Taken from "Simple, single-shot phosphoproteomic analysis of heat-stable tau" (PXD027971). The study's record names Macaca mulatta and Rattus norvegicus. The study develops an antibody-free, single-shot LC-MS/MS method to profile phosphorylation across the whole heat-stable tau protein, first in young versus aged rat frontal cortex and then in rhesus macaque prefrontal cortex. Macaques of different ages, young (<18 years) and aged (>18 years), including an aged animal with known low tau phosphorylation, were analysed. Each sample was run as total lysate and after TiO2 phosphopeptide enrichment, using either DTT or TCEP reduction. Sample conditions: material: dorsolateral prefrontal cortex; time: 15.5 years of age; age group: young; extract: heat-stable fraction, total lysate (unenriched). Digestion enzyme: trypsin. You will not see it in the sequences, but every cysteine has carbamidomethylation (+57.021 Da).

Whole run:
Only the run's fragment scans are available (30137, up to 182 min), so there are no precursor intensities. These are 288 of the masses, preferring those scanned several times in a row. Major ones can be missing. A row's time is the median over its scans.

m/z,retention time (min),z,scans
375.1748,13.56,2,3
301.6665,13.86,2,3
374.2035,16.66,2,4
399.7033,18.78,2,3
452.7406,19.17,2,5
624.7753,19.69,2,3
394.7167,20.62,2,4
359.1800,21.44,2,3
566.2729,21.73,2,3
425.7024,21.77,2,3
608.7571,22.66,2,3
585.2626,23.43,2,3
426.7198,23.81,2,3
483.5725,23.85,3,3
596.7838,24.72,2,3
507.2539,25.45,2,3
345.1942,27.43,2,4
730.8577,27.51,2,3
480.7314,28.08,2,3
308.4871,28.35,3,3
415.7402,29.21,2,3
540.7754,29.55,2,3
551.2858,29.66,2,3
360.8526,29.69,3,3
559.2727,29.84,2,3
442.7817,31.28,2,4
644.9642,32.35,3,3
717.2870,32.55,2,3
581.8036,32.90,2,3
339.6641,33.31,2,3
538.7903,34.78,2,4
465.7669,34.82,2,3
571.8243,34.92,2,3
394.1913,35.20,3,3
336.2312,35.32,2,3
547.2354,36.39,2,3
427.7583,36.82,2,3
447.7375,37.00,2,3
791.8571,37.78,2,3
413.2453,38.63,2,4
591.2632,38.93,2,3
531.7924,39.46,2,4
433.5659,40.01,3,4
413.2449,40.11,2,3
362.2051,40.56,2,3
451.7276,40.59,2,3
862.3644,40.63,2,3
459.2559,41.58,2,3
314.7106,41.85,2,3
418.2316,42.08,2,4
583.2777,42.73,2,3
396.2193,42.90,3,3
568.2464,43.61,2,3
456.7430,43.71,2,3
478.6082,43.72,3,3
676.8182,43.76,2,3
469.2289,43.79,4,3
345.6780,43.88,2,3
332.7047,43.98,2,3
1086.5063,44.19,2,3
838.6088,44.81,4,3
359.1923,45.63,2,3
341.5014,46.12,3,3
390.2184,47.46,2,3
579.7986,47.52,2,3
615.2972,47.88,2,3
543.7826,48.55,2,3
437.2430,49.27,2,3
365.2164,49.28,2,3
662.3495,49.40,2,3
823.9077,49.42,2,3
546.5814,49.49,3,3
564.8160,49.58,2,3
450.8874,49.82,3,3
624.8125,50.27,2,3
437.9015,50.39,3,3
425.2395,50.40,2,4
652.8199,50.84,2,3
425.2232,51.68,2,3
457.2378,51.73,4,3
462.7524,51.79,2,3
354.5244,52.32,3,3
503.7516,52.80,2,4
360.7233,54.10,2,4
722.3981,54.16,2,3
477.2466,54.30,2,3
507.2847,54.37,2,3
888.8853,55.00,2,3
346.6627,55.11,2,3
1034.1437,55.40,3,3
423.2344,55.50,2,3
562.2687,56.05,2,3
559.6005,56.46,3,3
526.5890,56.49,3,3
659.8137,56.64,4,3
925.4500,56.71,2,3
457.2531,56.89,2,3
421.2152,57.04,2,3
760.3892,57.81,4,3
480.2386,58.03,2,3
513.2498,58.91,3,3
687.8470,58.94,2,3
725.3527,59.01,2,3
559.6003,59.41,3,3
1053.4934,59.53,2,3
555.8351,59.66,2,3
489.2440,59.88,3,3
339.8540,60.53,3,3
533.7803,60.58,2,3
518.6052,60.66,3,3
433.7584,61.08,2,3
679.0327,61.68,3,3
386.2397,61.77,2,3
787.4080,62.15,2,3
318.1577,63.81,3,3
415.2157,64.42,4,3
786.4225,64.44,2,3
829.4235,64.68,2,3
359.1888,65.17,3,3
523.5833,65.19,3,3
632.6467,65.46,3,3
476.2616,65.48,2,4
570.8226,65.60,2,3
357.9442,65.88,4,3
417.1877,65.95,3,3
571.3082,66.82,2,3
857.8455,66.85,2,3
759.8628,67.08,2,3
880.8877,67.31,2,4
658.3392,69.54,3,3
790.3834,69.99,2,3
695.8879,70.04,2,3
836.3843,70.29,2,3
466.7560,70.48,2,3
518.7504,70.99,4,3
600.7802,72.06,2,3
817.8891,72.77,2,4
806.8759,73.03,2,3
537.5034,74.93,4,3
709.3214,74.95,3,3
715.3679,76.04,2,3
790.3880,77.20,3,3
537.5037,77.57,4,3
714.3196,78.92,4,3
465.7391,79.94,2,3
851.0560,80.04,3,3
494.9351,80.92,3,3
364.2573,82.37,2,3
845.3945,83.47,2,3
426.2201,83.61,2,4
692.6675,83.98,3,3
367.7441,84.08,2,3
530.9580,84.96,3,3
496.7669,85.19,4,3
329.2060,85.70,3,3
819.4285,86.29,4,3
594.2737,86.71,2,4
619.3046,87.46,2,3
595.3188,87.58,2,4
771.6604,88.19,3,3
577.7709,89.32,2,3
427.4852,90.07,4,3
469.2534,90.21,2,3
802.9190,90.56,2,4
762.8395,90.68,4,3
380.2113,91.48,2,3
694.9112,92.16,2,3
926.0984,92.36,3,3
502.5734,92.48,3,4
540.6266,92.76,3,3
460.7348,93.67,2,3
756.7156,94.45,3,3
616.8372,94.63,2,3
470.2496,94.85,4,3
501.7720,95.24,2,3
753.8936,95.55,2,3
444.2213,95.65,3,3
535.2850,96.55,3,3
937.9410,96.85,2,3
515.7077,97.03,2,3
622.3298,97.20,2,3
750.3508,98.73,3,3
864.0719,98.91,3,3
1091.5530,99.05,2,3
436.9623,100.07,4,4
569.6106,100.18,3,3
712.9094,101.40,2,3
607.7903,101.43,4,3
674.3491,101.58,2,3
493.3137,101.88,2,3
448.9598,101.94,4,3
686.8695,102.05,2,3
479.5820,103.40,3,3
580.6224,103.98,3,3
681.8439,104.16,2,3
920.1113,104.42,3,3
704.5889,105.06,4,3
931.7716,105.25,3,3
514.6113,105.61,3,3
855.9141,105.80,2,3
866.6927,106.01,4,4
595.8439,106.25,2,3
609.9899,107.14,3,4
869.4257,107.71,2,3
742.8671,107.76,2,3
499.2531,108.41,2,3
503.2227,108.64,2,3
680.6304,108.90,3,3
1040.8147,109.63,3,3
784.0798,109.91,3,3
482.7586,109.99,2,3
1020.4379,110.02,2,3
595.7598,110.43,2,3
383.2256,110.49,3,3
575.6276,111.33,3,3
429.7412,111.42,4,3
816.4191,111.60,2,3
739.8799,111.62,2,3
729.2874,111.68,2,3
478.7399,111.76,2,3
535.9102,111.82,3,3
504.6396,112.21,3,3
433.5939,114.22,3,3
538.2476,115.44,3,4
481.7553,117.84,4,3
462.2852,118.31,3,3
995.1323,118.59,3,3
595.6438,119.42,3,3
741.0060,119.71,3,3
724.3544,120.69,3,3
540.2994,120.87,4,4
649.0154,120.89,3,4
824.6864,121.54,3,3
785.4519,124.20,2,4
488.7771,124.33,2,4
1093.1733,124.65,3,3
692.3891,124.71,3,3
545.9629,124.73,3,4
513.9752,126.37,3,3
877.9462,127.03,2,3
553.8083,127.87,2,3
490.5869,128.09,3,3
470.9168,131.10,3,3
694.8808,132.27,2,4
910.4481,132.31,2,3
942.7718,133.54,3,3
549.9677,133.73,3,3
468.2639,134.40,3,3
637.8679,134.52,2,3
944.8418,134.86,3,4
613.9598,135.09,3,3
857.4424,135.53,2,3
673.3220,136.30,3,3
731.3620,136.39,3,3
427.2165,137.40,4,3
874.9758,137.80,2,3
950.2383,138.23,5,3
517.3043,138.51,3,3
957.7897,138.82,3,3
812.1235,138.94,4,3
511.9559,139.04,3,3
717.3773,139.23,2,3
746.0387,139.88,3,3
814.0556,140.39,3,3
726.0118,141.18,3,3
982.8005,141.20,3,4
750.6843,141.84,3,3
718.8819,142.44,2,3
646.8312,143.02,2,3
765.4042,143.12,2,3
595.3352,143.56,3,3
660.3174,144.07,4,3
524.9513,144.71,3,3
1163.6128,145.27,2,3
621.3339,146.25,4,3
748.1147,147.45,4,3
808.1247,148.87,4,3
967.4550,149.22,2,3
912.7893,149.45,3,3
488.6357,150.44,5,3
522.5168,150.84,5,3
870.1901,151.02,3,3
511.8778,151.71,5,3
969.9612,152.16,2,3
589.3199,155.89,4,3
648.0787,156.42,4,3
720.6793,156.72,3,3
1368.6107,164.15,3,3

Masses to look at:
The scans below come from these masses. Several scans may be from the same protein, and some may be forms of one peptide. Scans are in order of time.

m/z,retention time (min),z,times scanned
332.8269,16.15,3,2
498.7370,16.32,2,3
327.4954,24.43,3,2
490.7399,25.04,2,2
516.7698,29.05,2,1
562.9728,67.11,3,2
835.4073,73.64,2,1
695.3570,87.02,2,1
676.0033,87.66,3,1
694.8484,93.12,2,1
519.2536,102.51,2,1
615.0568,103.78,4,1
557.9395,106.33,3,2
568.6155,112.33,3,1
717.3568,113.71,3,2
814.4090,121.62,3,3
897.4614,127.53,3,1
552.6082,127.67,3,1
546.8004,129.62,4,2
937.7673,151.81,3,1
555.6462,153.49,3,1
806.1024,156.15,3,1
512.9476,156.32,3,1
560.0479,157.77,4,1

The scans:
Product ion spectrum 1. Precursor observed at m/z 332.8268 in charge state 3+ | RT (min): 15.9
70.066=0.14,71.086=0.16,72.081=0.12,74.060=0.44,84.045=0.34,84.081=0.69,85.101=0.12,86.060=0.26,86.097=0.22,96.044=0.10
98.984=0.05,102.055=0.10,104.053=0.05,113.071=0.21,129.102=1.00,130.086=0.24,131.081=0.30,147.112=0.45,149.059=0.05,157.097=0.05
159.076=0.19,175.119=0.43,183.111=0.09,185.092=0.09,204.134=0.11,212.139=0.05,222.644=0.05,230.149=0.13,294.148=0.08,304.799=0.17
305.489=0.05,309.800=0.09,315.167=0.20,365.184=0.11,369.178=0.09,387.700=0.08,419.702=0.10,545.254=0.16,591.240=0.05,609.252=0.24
ID: GTTKEDAM(+15.99)K - almost certain
From: Acyl-CoA-binding protein (DBI, A0A1D5QGH2)
Fragment matches: 147.112 = y1 | 74.060 = y1^2+ | 294.148 = y2 | 365.184 = y3 | 609.252 = y5 | 369.178 = y6^2+ | 419.702 = y7^2+ | 159.076 = b2 | 129.102 = y1-H2O | 130.086 = y1-NH3 | 230.149 = y2-CH4SO | 545.254 = y5-CH4SO | 591.240 = y5-H2O | 387.700 = y7-CH4SO^2+ | 131.081 = a2 | 84.045 = imm. E-H2O | 84.081 = imm. K-NH3 | 102.055 = imm. E | 104.053 = imm. M

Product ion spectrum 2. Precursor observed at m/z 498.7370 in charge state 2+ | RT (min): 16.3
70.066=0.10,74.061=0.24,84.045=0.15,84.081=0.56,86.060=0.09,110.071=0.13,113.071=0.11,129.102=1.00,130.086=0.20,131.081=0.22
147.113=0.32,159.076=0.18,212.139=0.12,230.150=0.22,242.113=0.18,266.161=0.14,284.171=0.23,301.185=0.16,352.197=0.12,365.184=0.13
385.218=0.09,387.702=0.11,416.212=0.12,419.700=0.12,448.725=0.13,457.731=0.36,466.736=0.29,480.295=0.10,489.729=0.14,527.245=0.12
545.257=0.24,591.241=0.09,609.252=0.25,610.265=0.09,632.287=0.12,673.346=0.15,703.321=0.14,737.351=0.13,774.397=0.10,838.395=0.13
Same neutral mass as scan 1, at another charge and at about the same time. The peaks in common include scan 1's b2, y1, y3, y5 and y7^2+.
ID: GTTKEDAM(+15.99)K - almost certain
From: Acyl-CoA-binding protein (DBI, A0A1D5QGH2)
Fragment matches: 147.113 = y1 | 365.184 = y3 | 609.252 = y5 | 737.351 = y6 | 838.395 = y7 | 419.700 = y7^2+ | 159.076 = b2 | 632.287 = b6 | 703.321 = b7 | 129.102 = y1-H2O | 130.086 = y1-NH3 | 230.150 = y2-CH4SO | 301.185 = y3-CH4SO | 416.212 = y4-CH4SO | 545.257 = y5-CH4SO | 591.241 = y5-H2O | 673.346 = y6-CH4SO | 774.397 = y7-CH4SO | 387.702 = y7-CH4SO^2+ | 242.113 = b3-H2O | 131.081 = a2 | 466.736 = parent-CH4SO^2+ | 489.729 = parent-H2O^2+ | 74.061 = imm. T | 84.045 = imm. E-H2O | 84.081 = imm. K-NH3

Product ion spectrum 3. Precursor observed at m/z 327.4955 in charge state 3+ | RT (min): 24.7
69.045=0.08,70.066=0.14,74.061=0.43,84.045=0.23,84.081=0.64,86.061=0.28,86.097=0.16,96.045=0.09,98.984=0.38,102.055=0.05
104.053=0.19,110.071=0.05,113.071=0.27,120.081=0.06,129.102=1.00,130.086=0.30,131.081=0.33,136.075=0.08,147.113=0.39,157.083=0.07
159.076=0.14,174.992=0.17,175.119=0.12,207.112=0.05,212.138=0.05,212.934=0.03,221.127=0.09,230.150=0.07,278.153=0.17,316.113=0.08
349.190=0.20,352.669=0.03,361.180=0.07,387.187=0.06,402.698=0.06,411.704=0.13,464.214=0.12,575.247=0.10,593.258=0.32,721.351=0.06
Relative to scan 1, the neutral mass is about 15.99 Da lighter. Shared peaks include that scan's b2, y1 and y1^2+. Shifted by that mass, divided by the ion's charge: that scan's y2 to 278.153, y3 to 349.190, y5 to 593.258, y6^2+ to 361.180, y7^2+ to 411.704.
ID: GTTKEDAMK - almost certain
From: Acyl-CoA-binding protein (DBI, A0A1D5QGH2)
Fragment matches: 147.113 = y1 | 74.061 = y1^2+ | 278.153 = y2 | 349.190 = y3 | 464.214 = y4 | 593.258 = y5 | 721.351 = y6 | 361.180 = y6^2+ | 411.704 = y7^2+ | 159.076 = b2 | 129.102 = y1-H2O | 130.086 = y1-NH3 | 575.247 = y5-H2O | 352.669 = y6-NH3^2+ | 402.698 = y7-H2O^2+ | 131.081 = a2 | 212.138 = int(TK-H2O) | 230.150 = int(TK) | 316.113 = int(EDA) | 84.045 = imm. E-H2O | 84.081 = imm. K-NH3 | 102.055 = imm. E | 104.053 = imm. M

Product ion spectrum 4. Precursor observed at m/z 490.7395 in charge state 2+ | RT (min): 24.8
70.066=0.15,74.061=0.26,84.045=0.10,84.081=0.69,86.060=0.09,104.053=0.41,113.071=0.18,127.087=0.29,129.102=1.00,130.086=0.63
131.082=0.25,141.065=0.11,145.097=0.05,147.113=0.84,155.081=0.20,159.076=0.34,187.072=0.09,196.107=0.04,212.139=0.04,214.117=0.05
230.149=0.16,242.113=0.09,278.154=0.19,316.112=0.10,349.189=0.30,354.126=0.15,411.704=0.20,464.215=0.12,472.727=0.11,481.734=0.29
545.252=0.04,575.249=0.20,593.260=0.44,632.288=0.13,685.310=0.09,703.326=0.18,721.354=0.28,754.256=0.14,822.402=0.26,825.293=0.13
Same neutral mass as scan 3, in a different charge state and at about the same time. Recurring here: scan 3's b2, y1, y2, y3, y4, y5, y6 and y7^2+.
ID: GTTKEDAMK - almost certain
From: Acyl-CoA-binding protein (DBI, A0A1D5QGH2)
Fragment matches: 147.113 = y1 | 278.154 = y2 | 349.189 = y3 | 464.215 = y4 | 593.260 = y5 | 721.354 = y6 | 822.402 = y7 | 411.704 = y7^2+ | 159.076 = b2 | 632.288 = b6 | 703.326 = b7 | 129.102 = y1-H2O | 130.086 = y1-NH3 | 575.249 = y5-H2O | 141.065 = b2-H2O | 242.113 = b3-H2O | 685.310 = b7-H2O | 131.082 = a2 | 481.734 = parent-H2O^2+ | 187.072 = int(DA) | 212.139 = int(TK-H2O) | 230.149 = int(TK) | 316.112 = int(EDA) | 74.061 = imm. T | 84.045 = imm. E-H2O | 84.081 = imm. K-NH3 | 104.053 = imm. M

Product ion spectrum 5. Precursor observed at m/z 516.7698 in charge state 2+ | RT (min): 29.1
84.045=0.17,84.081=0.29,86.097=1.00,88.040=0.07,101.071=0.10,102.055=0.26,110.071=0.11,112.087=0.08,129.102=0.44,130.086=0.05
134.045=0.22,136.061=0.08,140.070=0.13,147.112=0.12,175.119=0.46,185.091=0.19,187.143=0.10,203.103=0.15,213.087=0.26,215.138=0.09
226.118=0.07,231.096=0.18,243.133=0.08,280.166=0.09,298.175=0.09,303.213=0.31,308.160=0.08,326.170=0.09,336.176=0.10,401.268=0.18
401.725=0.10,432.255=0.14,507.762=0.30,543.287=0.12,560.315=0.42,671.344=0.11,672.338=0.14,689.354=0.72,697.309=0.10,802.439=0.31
ID: ETIEQEKR - almost certain
From: Thymosin beta-10 (Tmsb10, P63312, Rattus norvegicus)
Fragment matches: 175.119 = y1 | 303.213 = y2 | 432.255 = y3 | 560.315 = y4 | 689.354 = y5 | 802.439 = y6 | 401.725 = y6^2+ | 231.096 = b2 | 543.287 = y4-NH3 | 671.344 = y5-H2O | 672.338 = y5-NH3 | 336.176 = y5-H2O^2+ | 213.087 = b2-H2O | 326.170 = b3-H2O | 102.055 = a1 | 203.103 = a2 | 507.762 = parent-H2O^2+ | 187.143 = int(TI-CO) | 215.138 = int(TI) | 243.133 = int(IE) | 84.045 = imm. E-H2O | 84.081 = imm. K-NH3 | 86.097 = imm. L/I | 101.071 = imm. Q | 112.087 = imm. R-NH3

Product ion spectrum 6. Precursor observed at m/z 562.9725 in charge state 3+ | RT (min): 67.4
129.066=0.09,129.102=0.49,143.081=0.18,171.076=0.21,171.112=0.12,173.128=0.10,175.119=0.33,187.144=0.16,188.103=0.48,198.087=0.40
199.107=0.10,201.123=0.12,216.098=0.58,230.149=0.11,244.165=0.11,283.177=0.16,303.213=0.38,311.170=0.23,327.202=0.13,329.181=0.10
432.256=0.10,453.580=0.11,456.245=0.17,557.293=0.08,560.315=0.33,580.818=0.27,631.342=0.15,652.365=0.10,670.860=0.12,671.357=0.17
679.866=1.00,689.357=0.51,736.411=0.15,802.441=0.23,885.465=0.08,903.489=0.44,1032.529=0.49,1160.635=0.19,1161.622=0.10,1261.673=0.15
Compared with scan 5, this peptide measures about 654.37 Da heavier. The peaks in common include scan 5's y1, y2, y3, y4, y5 and y6. Shifted by that mass: scan 5's b2 to 885.465 (b8 here).
ID: NTLPTKETIEQEKR - almost certain
From: Thymosin beta-10 (Tmsb10, P63312, Rattus norvegicus)
Fragment matches: 175.119 = y1 | 303.213 = y2 | 432.256 = y3 | 560.315 = y4 | 689.357 = y5 | 802.441 = y6 | 903.489 = y7 | 1032.529 = y8 | 1160.635 = y9 | 580.818 = y9^2+ | 1261.673 = y10 | 631.342 = y10^2+ | 679.866 = y11^2+ | 453.580 = y11^3+ | 736.411 = y12^2+ | 216.098 = b2 | 329.181 = b3 | 885.465 = b8 | 670.860 = y11-H2O^2+ | 198.087 = b2-H2O | 311.170 = b3-H2O | 188.103 = a2 | 557.293 = parent-NH3^3+ | 171.112 = int(PT-CO) | 199.107 = int(PT) | 230.149 = int(TK) | 327.202 = int(PTK) | 456.245 = int(PTKE) | 671.357 = y11-H2O^2+ isotope

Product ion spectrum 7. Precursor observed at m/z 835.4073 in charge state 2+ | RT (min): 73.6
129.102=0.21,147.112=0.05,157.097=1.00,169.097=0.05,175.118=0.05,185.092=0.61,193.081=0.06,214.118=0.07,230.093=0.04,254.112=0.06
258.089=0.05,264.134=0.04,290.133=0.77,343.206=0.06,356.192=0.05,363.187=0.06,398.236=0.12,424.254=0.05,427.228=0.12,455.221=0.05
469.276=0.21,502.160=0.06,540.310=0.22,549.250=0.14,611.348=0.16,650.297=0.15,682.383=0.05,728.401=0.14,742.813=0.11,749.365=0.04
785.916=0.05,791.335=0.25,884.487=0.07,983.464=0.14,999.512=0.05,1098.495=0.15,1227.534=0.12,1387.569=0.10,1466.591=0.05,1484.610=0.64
ID: AAALAAAAAQ(+0.98)DPAASGAPSS - about even / AAALAAAAAQDPAASGAPSS with an M+1 precursor - less likely
From: Large ribosomal subunit protein mL64 (EGK_10186, A0A8J8XEB7)
Fragment matches under the best match: 193.081 = y2 | 290.133 = y3 | 214.118 = b3 | 398.236 = b5 | 469.276 = b6 | 540.310 = b7 | 611.348 = b8 | 682.383 = b9 | 455.221 = int(PAASGA)

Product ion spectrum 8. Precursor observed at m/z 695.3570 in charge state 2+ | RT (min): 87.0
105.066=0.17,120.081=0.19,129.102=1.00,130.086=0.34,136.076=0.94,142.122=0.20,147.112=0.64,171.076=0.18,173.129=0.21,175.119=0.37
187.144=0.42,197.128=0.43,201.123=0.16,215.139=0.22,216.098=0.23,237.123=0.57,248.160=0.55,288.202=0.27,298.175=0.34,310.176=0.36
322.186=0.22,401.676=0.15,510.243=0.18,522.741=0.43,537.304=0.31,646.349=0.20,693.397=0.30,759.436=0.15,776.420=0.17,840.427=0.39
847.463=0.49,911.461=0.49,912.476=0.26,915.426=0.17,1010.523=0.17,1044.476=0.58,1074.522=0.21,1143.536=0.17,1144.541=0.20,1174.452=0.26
ID: LTTYAM(+15.99)GVNIYK - almost certain
From: Large ribosomal subunit protein mL54 (MRPL54, I2CY71)
Fragment matches: 147.112 = y1 | 310.176 = y2 | 537.304 = y4 | 693.397 = y6 | 840.427 = y7 | 911.461 = y8 | 1074.522 = y9 | 215.139 = b2 | 129.102 = y1-H2O | 130.086 = y1-NH3 | 847.463 = y8-CH4SO | 1010.523 = y9-CH4SO | 197.128 = b2-H2O | 298.175 = b3-H2O | 187.144 = a2 | 136.076 = imm. Y
Probably co-isolated: TRHDEYLEVTK [z=2] - 248.160 = y2 | 510.243 = b4 | 915.426 = b7 | 1044.476 = b8 | 1143.536 = b9

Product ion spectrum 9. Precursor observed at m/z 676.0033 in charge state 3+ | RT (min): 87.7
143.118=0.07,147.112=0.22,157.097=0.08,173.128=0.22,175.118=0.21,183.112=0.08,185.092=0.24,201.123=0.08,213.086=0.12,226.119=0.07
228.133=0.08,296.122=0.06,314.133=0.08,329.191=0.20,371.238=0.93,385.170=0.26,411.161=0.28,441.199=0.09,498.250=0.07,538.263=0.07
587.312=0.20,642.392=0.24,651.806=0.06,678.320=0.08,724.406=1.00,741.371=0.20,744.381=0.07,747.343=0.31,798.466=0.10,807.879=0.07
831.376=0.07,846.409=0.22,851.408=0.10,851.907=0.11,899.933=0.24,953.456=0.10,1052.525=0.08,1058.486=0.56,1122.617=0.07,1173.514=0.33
ID: GAVPSEALKDPDVCTDPVR - almost certain
From: Large ribosomal subunit protein mL54 (MRPL54, I2CY71)
Fragment matches: 175.118 = y1 | 371.238 = y3 | 587.312 = y5 | 747.343 = y6 | 846.409 = y7 | 1058.486 = y9 | 1173.514 = y10 | 807.879 = y14^2+ | 851.408 = y15^2+ | 899.933 = y16^2+ | 228.133 = b3 | 157.097 = int(PS-CO) | 185.092 = int(PS) | 213.086 = int(DP) | 296.122 = int(PSE-H2O) | 314.133 = int(PSE) | 385.170 = int(PSEA) | 498.250 = int(PSEAL) | 851.907 = y15^2+ isotope

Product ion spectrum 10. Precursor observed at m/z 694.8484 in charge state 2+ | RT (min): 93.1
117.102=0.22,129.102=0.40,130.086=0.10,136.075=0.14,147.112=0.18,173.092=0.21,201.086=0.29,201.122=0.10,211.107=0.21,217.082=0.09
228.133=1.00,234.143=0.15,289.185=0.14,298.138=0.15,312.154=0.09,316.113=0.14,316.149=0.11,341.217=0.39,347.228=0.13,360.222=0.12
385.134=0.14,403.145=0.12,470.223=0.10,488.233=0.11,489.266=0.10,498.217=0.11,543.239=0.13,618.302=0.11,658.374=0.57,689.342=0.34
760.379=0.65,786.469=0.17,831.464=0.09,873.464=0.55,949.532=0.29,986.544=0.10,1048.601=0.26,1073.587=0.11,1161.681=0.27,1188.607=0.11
ID: AEDSLLAAEEAAAK - almost certain
From: Tropomyosin alpha-1 chain (EGK_17565, G7MXS0)
Fragment matches: 147.112 = y1 | 289.185 = y3 | 360.222 = y4 | 489.266 = y5 | 618.302 = y6 | 689.342 = y7 | 760.379 = y8 | 873.464 = y9 | 986.544 = y10 | 1073.587 = y11 | 1188.607 = y12 | 201.086 = b2 | 316.113 = b3 | 403.145 = b4 | 129.102 = y1-H2O | 130.086 = y1-NH3 | 201.122 = y2-NH3 | 385.134 = b4-H2O | 498.217 = b5-H2O | 173.092 = a2 | 298.138 = int(DSL-H2O) | 316.149 = int(DSL)
Probably co-isolated: VQIVYKPVDLSK [z=2] - 228.133 = b2 | 234.143 = y2 | 341.217 = b3 | 347.228 = y3 | 658.374 = y6 | 786.469 = y7 | 949.532 = y8 | 1048.601 = y9 | 1161.681 = y10

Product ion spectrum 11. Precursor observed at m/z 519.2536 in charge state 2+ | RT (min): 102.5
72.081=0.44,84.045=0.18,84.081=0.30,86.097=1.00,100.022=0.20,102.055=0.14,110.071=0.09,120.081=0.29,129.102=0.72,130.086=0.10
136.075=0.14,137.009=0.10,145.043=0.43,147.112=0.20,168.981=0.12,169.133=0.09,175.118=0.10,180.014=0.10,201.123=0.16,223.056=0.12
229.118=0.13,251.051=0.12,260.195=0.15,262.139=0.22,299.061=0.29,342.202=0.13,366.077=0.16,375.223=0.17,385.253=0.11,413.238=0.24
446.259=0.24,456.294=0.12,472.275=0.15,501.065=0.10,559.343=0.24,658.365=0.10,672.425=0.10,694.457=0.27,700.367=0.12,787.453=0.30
ID: no confident match

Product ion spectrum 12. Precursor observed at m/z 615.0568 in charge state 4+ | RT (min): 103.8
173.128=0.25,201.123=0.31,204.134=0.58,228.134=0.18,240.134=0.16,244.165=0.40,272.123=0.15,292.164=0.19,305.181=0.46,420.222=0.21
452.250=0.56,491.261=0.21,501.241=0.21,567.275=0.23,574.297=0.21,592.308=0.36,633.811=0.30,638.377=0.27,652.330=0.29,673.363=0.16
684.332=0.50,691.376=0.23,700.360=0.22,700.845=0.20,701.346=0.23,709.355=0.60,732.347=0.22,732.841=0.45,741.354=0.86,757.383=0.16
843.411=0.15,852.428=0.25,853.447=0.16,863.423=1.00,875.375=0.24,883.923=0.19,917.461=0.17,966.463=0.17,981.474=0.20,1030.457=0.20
ID: YKQATVGDINTERPGM(+15.99)LDFTGK - almost certain
From: Acyl-CoA-binding protein (DBI, A0A1D5QGH2)
Fragment matches: 204.134 = y2 | 305.181 = y3 | 452.250 = y4 | 567.275 = y5 | 981.474 = y9 | 633.811 = y11^2+ | 684.332 = y12^2+ | 741.354 = y13^2+ | 883.923 = y16^2+ | 292.164 = b2 | 420.222 = b3 | 491.261 = b4 | 592.308 = b5 | 691.376 = b6 | 863.423 = b8 | 652.330 = y12-CH4SO^2+ | 709.355 = y13-CH4SO^2+ | 732.347 = y13-H2O^2+ | 732.841 = y13-NH3^2+ | 574.297 = b5-H2O | 673.363 = b6-H2O | 173.128 = int(TV-CO) | 201.123 = int(TV) | 228.134 = int(IN) | 272.123 = int(VGD) | 501.241 = int(NTER)

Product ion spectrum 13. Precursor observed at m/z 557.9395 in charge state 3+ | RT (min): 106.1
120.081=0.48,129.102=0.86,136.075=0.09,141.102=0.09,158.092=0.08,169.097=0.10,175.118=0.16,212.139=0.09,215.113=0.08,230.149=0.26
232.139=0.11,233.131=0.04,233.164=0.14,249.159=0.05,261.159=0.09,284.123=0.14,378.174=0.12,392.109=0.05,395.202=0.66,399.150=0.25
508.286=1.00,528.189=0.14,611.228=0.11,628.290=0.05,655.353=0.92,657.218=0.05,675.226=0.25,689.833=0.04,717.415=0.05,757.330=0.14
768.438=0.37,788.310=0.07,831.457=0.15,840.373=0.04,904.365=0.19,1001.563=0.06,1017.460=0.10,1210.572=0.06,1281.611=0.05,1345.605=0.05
ID: TKPADDEM(+15.99)LFIYGR - almost certain
From: Acyl-CoA-binding protein (DBI, A0A1D5QGH2)
Fragment matches: 175.118 = y1 | 232.139 = y2 | 395.202 = y3 | 508.286 = y4 | 655.353 = y5 | 768.438 = y6 | 1345.605 = y11 | 230.149 = b2 | 628.290 = b6 | 757.330 = b7 | 904.365 = b8 | 1017.460 = b9 | 158.092 = y1-NH3 | 215.113 = y2-NH3 | 378.174 = y3-NH3 | 1210.572 = y10-CH4SO | 1281.611 = y11-CH4SO | 212.139 = b2-H2O | 840.373 = b8-CH4SO | 141.102 = int(PA-CO) | 169.097 = int(PA) | 233.164 = int(LF-CO) | 261.159 = int(LF) | 284.123 = int(PAD) | 392.109 = int(DEM(+15.99)) | 399.150 = int(PADD) | 528.189 = int(PADDE) | 675.226 = int(PADDEM(+15.99)) | 120.081 = imm. F | 136.075 = imm. Y

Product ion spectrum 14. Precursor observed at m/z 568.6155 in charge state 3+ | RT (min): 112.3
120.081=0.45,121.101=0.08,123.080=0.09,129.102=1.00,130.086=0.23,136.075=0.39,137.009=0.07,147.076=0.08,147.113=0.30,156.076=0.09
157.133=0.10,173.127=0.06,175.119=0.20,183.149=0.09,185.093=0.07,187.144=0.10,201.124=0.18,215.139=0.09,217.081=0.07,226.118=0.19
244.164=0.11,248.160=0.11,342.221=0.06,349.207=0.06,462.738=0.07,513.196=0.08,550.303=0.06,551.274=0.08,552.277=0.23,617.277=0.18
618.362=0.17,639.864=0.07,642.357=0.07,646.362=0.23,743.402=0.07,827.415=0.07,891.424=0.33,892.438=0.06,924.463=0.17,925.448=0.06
ID: KYPYPMPPLPDEEK - highly likely
From: ADAM metallopeptidase domain 22 (EGK_13962, G7MLY3)
Fragment matches: 147.113 = y1 | 617.277 = y5 | 827.415 = y7 | 924.463 = y8 | 462.738 = y8^2+ | 552.277 = b4 | 129.102 = y1-H2O | 130.086 = y1-NH3 | 136.075 = imm. Y

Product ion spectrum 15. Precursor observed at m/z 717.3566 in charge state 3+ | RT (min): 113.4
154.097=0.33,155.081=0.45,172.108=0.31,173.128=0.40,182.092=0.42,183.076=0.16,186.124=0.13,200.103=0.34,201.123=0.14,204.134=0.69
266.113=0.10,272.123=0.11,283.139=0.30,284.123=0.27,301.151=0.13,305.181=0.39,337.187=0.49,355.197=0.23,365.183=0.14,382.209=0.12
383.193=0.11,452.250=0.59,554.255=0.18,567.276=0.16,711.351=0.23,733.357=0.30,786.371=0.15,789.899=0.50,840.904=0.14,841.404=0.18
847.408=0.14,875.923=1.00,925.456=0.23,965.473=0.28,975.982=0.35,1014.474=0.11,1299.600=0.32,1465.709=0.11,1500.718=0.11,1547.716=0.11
Compared with scan 12, the neutral mass is about 307.15 Da lighter. Recurring here: scan 12's y2, y3, y4 and y5.
ID: QATVGDINTERPGMLDFTGK - almost certain
From: Acyl-CoA-binding protein (DBI, A0A1D5QGH2)
Fragment matches: 204.134 = y2 | 305.181 = y3 | 452.250 = y4 | 567.276 = y5 | 965.473 = y9 | 1465.709 = y13 | 733.357 = y13^2+ | 789.899 = y14^2+ | 847.408 = y15^2+ | 875.923 = y16^2+ | 925.456 = y17^2+ | 975.982 = y18^2+ | 200.103 = b2 | 301.151 = b3 | 186.124 = y2-H2O | 182.092 = b2-H2O | 183.076 = b2-NH3 | 283.139 = b3-H2O | 284.123 = b3-NH3 | 382.209 = b4-H2O | 383.193 = b4-NH3 | 554.255 = b6-H2O | 840.904 = b16-H2O^2+ | 172.108 = a2 | 711.351 = parent-H2O^3+ | 155.081 = int(PG) | 173.128 = int(TV-CO) | 201.123 = int(TV) | 272.123 = int(VGD) | 841.404 = b16-H2O^2+ isotope

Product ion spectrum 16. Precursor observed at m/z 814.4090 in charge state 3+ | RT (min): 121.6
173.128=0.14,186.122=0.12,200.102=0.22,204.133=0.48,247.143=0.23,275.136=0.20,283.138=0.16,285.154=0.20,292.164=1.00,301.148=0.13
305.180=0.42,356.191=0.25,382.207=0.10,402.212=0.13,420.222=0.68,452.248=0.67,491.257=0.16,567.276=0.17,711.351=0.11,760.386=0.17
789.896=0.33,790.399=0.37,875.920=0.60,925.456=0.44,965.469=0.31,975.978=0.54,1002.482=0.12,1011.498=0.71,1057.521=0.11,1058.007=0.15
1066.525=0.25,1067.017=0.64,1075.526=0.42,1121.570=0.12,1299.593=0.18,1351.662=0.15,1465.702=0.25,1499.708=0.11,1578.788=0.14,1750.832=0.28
Compared with scan 12, the neutral mass is about 15.99 Da lighter. The peaks in common include scan 12's b2, b3, b4, y2, y3, y4 and y5. Shifted by that mass, divided by the ion's charge: that scan's y9 to 965.469, y16^2+ to 875.920.
ID: YKQATVGDINTERPGMLDFTGK - almost certain
From: Acyl-CoA-binding protein (DBI, A0A1D5QGH2)
Fragment matches: 204.133 = y2 | 305.180 = y3 | 452.248 = y4 | 567.276 = y5 | 965.469 = y9 | 1121.570 = y10 | 1351.662 = y12 | 1465.702 = y13 | 1578.788 = y14 | 789.896 = y14^2+ | 1750.832 = y16 | 875.920 = y16^2+ | 925.456 = y17^2+ | 975.978 = y18^2+ | 1011.498 = y19^2+ | 1075.526 = y20^2+ | 292.164 = b2 | 420.222 = b3 | 491.257 = b4 | 186.122 = y2-H2O | 1002.482 = y19-H2O^2+ | 1066.525 = y20-H2O^2+ | 1067.017 = y20-NH3^2+ | 275.136 = b2-NH3 | 402.212 = b3-H2O | 200.102 = int(QA) | 283.138 = int(QAT-H2O) | 301.148 = int(QAT) | 790.399 = y14^2+ isotope

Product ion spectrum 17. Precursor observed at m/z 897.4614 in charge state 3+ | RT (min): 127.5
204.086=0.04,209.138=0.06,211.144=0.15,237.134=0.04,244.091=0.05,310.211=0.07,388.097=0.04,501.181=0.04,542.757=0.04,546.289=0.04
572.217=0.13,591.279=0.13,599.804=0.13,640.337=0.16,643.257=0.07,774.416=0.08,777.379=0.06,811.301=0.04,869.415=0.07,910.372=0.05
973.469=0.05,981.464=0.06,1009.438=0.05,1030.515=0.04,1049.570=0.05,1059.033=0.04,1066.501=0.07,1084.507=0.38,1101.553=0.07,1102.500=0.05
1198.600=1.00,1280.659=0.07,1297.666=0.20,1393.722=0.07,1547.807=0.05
ID: LPGDHSYVSQPLVVPADQQLELER - highly likely
From: Protein FAM171A1 (FAM171A1, H9FR88)
Fragment matches: 546.289 = y4 | 1030.515 = y8 | 1101.553 = y9 | 1198.600 = y10 | 599.804 = y10^2+ | 1297.666 = y11 | 211.144 = b2 | 869.415 = b8 | 1084.507 = b10 | 542.757 = b10^2+ | 591.279 = b11^2+ | 1393.722 = b13 | 1280.659 = y11-NH3 | 640.337 = y11-H2O^2+ | 1066.501 = b10-H2O | 244.091 = int(DQ) | 310.211 = int(PLV)

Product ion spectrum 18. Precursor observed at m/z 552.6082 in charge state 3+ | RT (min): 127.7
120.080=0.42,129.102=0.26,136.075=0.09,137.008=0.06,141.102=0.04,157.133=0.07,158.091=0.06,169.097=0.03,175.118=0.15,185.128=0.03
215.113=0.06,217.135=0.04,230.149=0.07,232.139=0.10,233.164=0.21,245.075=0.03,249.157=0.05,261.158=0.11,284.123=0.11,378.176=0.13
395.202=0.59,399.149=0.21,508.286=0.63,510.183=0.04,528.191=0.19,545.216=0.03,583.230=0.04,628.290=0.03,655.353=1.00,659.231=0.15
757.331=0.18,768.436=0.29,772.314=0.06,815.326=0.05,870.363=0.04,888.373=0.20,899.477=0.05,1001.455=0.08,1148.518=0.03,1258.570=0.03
Against scan 13, the neutral mass is about 15.99 Da lighter. Recurring here: scan 13's b6, b7, y1, y2, y3, y4, y5 and y6. Shifted by that mass: that scan's b8 to 888.373, b9 to 1001.455.
ID: TKPADDEMLFIYGR - almost certain
From: Acyl-CoA-binding protein (DBI, A0A1D5QGH2)
Fragment matches: 175.118 = y1 | 232.139 = y2 | 395.202 = y3 | 508.286 = y4 | 655.353 = y5 | 768.436 = y6 | 899.477 = y7 | 1258.570 = y10 | 230.149 = b2 | 628.290 = b6 | 757.331 = b7 | 888.373 = b8 | 1001.455 = b9 | 1148.518 = b10 | 158.091 = y1-NH3 | 215.113 = y2-NH3 | 378.176 = y3-NH3 | 870.363 = b8-H2O | 141.102 = int(PA-CO) | 169.097 = int(PA) | 233.164 = int(LF-CO) | 245.075 = int(DE) | 261.158 = int(LF) | 284.123 = int(PAD) | 399.149 = int(PADD) | 528.191 = int(PADDE) | 659.231 = int(PADDEM) | 120.080 = imm. F | 136.075 = imm. Y

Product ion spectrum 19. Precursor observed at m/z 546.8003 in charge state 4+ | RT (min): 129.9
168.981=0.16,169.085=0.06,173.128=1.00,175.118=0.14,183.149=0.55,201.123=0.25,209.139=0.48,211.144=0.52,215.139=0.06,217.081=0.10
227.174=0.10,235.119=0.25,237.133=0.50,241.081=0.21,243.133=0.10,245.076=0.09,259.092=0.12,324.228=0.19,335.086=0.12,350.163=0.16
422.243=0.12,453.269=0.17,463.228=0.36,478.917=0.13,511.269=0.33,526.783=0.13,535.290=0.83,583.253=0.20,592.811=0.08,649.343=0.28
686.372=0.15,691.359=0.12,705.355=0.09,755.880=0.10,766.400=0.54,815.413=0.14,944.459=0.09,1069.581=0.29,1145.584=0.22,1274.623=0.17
ID: TVPLLEPHLDPEAAEQIRR - highly likely
From: Protein phosphatase 1 regulatory subunit 1A (EGK_03740, A0A8J8XGA7)
Fragment matches: 175.118 = y1 | 422.243 = y7^2+ | 1069.581 = y9 | 535.290 = y9^2+ | 649.343 = y11^2+ | 478.917 = y12^3+ | 766.400 = y13^2+ | 511.269 = y13^3+ | 201.123 = b2 | 173.128 = a2 | 183.149 = int(PL-CO) | 211.144 = int(PL) | 215.139 = int(LE-CO) | 227.174 = int(LL) | 235.119 = int(PH) | 243.133 = int(LE) | 324.228 = int(PLL) | 453.269 = int(PLLE) | 463.228 = int(PHLD)

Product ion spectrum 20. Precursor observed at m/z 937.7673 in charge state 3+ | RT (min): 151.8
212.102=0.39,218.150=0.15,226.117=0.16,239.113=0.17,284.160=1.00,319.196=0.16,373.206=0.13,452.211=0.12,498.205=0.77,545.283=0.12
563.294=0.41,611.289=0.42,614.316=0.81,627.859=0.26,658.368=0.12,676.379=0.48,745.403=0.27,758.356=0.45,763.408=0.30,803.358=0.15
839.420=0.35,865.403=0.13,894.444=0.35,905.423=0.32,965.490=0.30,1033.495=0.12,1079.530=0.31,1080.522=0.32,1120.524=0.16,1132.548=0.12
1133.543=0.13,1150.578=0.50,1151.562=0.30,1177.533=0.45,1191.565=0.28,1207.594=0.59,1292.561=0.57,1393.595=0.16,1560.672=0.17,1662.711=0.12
ID: AVEEKIEWLES(+79.97)HQDADIEDFKAK with an M+1 precursor - less likely
From: Endoplasmic reticulum chaperone BIP (HSPA5, F7C3R1), if the peptide is right
Fragment matches: 218.150 = y2 | 965.490 = y8 | 1151.562 = y10 | 1191.565 = y19^2+ | 614.316 = b10^2+ | 1133.543 = y10-H2O

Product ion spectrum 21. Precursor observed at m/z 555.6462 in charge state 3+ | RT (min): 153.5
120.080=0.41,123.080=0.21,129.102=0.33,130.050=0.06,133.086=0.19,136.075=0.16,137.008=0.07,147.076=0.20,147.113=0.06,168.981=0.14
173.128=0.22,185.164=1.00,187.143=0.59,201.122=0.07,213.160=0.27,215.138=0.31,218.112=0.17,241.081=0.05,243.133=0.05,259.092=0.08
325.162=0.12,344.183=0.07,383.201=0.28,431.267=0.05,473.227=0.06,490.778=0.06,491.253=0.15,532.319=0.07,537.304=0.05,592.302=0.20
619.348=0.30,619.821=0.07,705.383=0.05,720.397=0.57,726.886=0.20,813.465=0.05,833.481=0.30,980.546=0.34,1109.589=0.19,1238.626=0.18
ID: LVTLEEFLTSTQRK - almost certain
From: Nucleobindin-1 (NUCB1, F6ZVE3)
Fragment matches: 147.113 = y1 | 431.267 = y3 | 532.319 = y4 | 619.348 = y5 | 720.397 = y6 | 833.481 = y7 | 980.546 = y8 | 490.778 = y8^2+ | 1109.589 = y9 | 1238.626 = y10 | 619.821 = y10^2+ | 726.886 = y12^2+ | 213.160 = b2 | 129.102 = y1-H2O | 185.164 = a2 | 173.128 = int(VT-CO) | 187.143 = int(TL-CO) | 201.122 = int(VT) | 215.138 = int(TL) | 241.081 = int(EE-H2O) | 243.133 = int(LE) | 259.092 = int(EE) | 344.183 = int(TLE) | 120.080 = imm. F

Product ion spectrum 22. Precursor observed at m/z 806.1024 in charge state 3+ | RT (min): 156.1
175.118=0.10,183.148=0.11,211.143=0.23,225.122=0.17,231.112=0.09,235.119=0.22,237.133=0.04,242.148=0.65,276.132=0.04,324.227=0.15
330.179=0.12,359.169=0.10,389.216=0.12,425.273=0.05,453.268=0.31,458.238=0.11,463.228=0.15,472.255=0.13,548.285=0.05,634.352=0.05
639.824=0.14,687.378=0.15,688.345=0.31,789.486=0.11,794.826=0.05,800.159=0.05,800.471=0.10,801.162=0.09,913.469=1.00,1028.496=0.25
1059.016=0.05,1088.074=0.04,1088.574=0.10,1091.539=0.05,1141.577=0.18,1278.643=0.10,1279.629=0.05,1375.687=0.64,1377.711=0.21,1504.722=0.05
ID: IQFTVPLLEPHLDPEAAEQIR - almost certain
From: Protein phosphatase 1 regulatory subunit 1A (EGK_03740, A0A8J8XGA7)
Fragment matches: 175.118 = y1 | 687.378 = y6 | 913.469 = y8 | 1028.496 = y9 | 1141.577 = y10 | 1278.643 = y11 | 639.824 = y11^2+ | 1375.687 = y12 | 688.345 = y12^2+ | 1504.722 = y13 | 1088.074 = y19^2+ | 242.148 = b2 | 389.216 = b3 | 225.122 = b2-NH3 | 472.255 = b4-H2O | 183.148 = int(PL-CO) | 211.143 = int(PL) | 235.119 = int(PH) | 276.132 = int(QF) | 324.227 = int(PLL) | 453.268 = int(PLLE) | 463.228 = int(PHLD) | 1088.574 = y19^2+ isotope

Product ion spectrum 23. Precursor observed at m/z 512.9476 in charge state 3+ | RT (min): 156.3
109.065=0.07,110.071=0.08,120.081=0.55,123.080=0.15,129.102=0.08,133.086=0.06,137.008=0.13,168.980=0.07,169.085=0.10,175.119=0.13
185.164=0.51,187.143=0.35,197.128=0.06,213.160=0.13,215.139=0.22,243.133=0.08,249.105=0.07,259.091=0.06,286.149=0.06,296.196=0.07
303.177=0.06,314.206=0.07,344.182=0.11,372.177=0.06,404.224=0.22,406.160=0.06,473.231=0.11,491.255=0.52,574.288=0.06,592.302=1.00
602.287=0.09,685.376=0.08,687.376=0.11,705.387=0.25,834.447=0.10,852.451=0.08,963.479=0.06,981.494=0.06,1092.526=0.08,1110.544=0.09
Compared with scan 21, the neutral mass is about 128.10 Da lighter. Shared peaks include that scan's b2. Shifted by that mass: scan 21's y3 to 303.177 (y2 here), y4 to 404.224 (y3 here), y5 to 491.255 (y4 here), y6 to 592.302 (y5 here), y7 to 705.387 (y6 here).
ID: LVTLEEFLTSTQR - almost certain
From: Nucleobindin-1 (NUCB1, F6ZVE3)
Fragment matches: 175.119 = y1 | 303.177 = y2 | 404.224 = y3 | 491.255 = y4 | 592.302 = y5 | 705.387 = y6 | 852.451 = y7 | 981.494 = y8 | 1110.544 = y9 | 213.160 = b2 | 314.206 = b3 | 685.376 = b6 | 286.149 = y2-NH3 | 574.288 = y5-H2O | 687.376 = y6-H2O | 834.447 = y7-H2O | 963.479 = y8-H2O | 1092.526 = y9-H2O | 296.196 = b3-H2O | 185.164 = a2 | 187.143 = int(TL-CO) | 197.128 = int(TL-H2O) | 215.139 = int(TL) | 243.133 = int(LE) | 259.091 = int(EE) | 344.182 = int(TLE) | 372.177 = int(LEE) | 406.160 = int(EEF) | 120.081 = imm. F

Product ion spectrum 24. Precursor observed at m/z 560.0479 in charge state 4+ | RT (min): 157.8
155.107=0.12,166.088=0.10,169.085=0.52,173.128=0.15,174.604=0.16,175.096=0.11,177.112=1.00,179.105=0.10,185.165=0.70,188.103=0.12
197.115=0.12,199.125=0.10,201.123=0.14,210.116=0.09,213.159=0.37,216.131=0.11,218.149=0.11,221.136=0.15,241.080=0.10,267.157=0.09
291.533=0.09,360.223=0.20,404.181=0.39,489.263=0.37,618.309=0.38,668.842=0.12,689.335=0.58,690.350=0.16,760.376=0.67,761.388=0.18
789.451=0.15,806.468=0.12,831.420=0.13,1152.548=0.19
Against scan 10, the neutral mass is about 848.48 Da heavier. Shared peaks include that scan's y4, y5, y6, y7 and y8.
ID: VLEELHKAEDSLLAAEEAAAK - highly likely
From: Tropomyosin alpha-1 chain (EGK_17565, G7MXS0)
Fragment matches: 218.149 = y2 | 360.223 = y4 | 489.263 = y5 | 618.309 = y6 | 689.335 = y7 | 760.376 = y8 | 213.159 = b2 | 201.123 = y2-NH3 | 185.165 = a2

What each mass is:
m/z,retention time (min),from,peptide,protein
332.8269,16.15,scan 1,GTTKEDAM(+15.99)K,DBI
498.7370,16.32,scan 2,GTTKEDAM(+15.99)K,DBI
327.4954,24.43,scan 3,GTTKEDAMK,DBI
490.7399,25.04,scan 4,GTTKEDAMK,DBI
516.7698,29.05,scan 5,ETIEQEKR,Tmsb10
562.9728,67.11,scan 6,NTLPTKETIEQEKR,Tmsb10
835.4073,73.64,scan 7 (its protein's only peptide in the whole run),AAALAAAAAQ(+0.98)DPAASGAPSS (uncertain),Large ribosomal subunit protein mL64 (A0A8J8XEB7) (rests on one peptide)
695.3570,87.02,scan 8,LTTYAM(+15.99)GVNIYK,MRPL54
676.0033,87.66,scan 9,GAVPSEALKDPDVCTDPVR,MRPL54
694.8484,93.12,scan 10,AEDSLLAAEEAAAK,Tropomyosin alpha-1 chain (G7MXS0)
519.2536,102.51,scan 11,unknown,-
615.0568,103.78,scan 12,YKQATVGDINTERPGM(+15.99)LDFTGK,DBI
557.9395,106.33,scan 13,TKPADDEM(+15.99)LFIYGR,DBI
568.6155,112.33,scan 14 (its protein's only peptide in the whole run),KYPYPMPPLPDEEK,ADAM metallopeptidase domain 22 (G7MLY3) (rests on one peptide)
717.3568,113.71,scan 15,QATVGDINTERPGMLDFTGK,DBI
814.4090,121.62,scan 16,YKQATVGDINTERPGMLDFTGK,DBI
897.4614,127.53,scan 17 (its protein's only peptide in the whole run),LPGDHSYVSQPLVVPADQQLELER,FAM171A1 (rests on one peptide)
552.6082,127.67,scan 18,TKPADDEMLFIYGR,DBI
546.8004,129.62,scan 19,TVPLLEPHLDPEAAEQIRR,Protein phosphatase 1 regulatory subunit 1A (A0A8J8XGA7)
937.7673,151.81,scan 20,AVEEKIEWLES(+79.97)HQDADIEDFKAK with an M+1 precursor (only a guess),"HSPA5, if the peptide is right"
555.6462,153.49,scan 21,LVTLEEFLTSTQRK,NUCB1
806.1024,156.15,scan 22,IQFTVPLLEPHLDPEAAEQIR,Protein phosphatase 1 regulatory subunit 1A (A0A8J8XGA7)
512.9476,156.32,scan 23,LVTLEEFLTSTQR,NUCB1
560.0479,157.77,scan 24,VLEELHKAEDSLLAAEEAAAK,Tropomyosin alpha-1 chain (G7MXS0)

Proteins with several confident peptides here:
- Scans 1, 2, 3, 4, 12, 13, 15, 16 and 18: 4 peptides of Acyl-CoA-binding protein (DBI, A0A1D5QGH2). These scans cover residues 78-113 and 124-132 of its 147 residues.
- Scans 5 and 6: 2 peptides of Thymosin beta-10 (Tmsb10, P63312, Rattus norvegicus). These scans cover residues 27-40 of its 44 residues.
- Scans 8 and 9: 2 peptides of Large ribosomal subunit protein mL54 (MRPL54, I2CY71). These scans cover residues 49-79 of its 138 residues.
- Scans 10 and 24: 2 peptides of Tropomyosin alpha-1 chain (EGK_17565, G7MXS0). These scans cover residues 30-50 of its 296 residues.
- Scans 19 and 22: 2 peptides of Protein phosphatase 1 regulatory subunit 1A (EGK_03740, A0A8J8XGA7). These scans cover residues 10-31 of its 171 residues.
- Scans 21 and 23: 2 peptides of Nucleobindin-1 (NUCB1, F6ZVE3). These scans cover residues 311-324 of its 466 residues.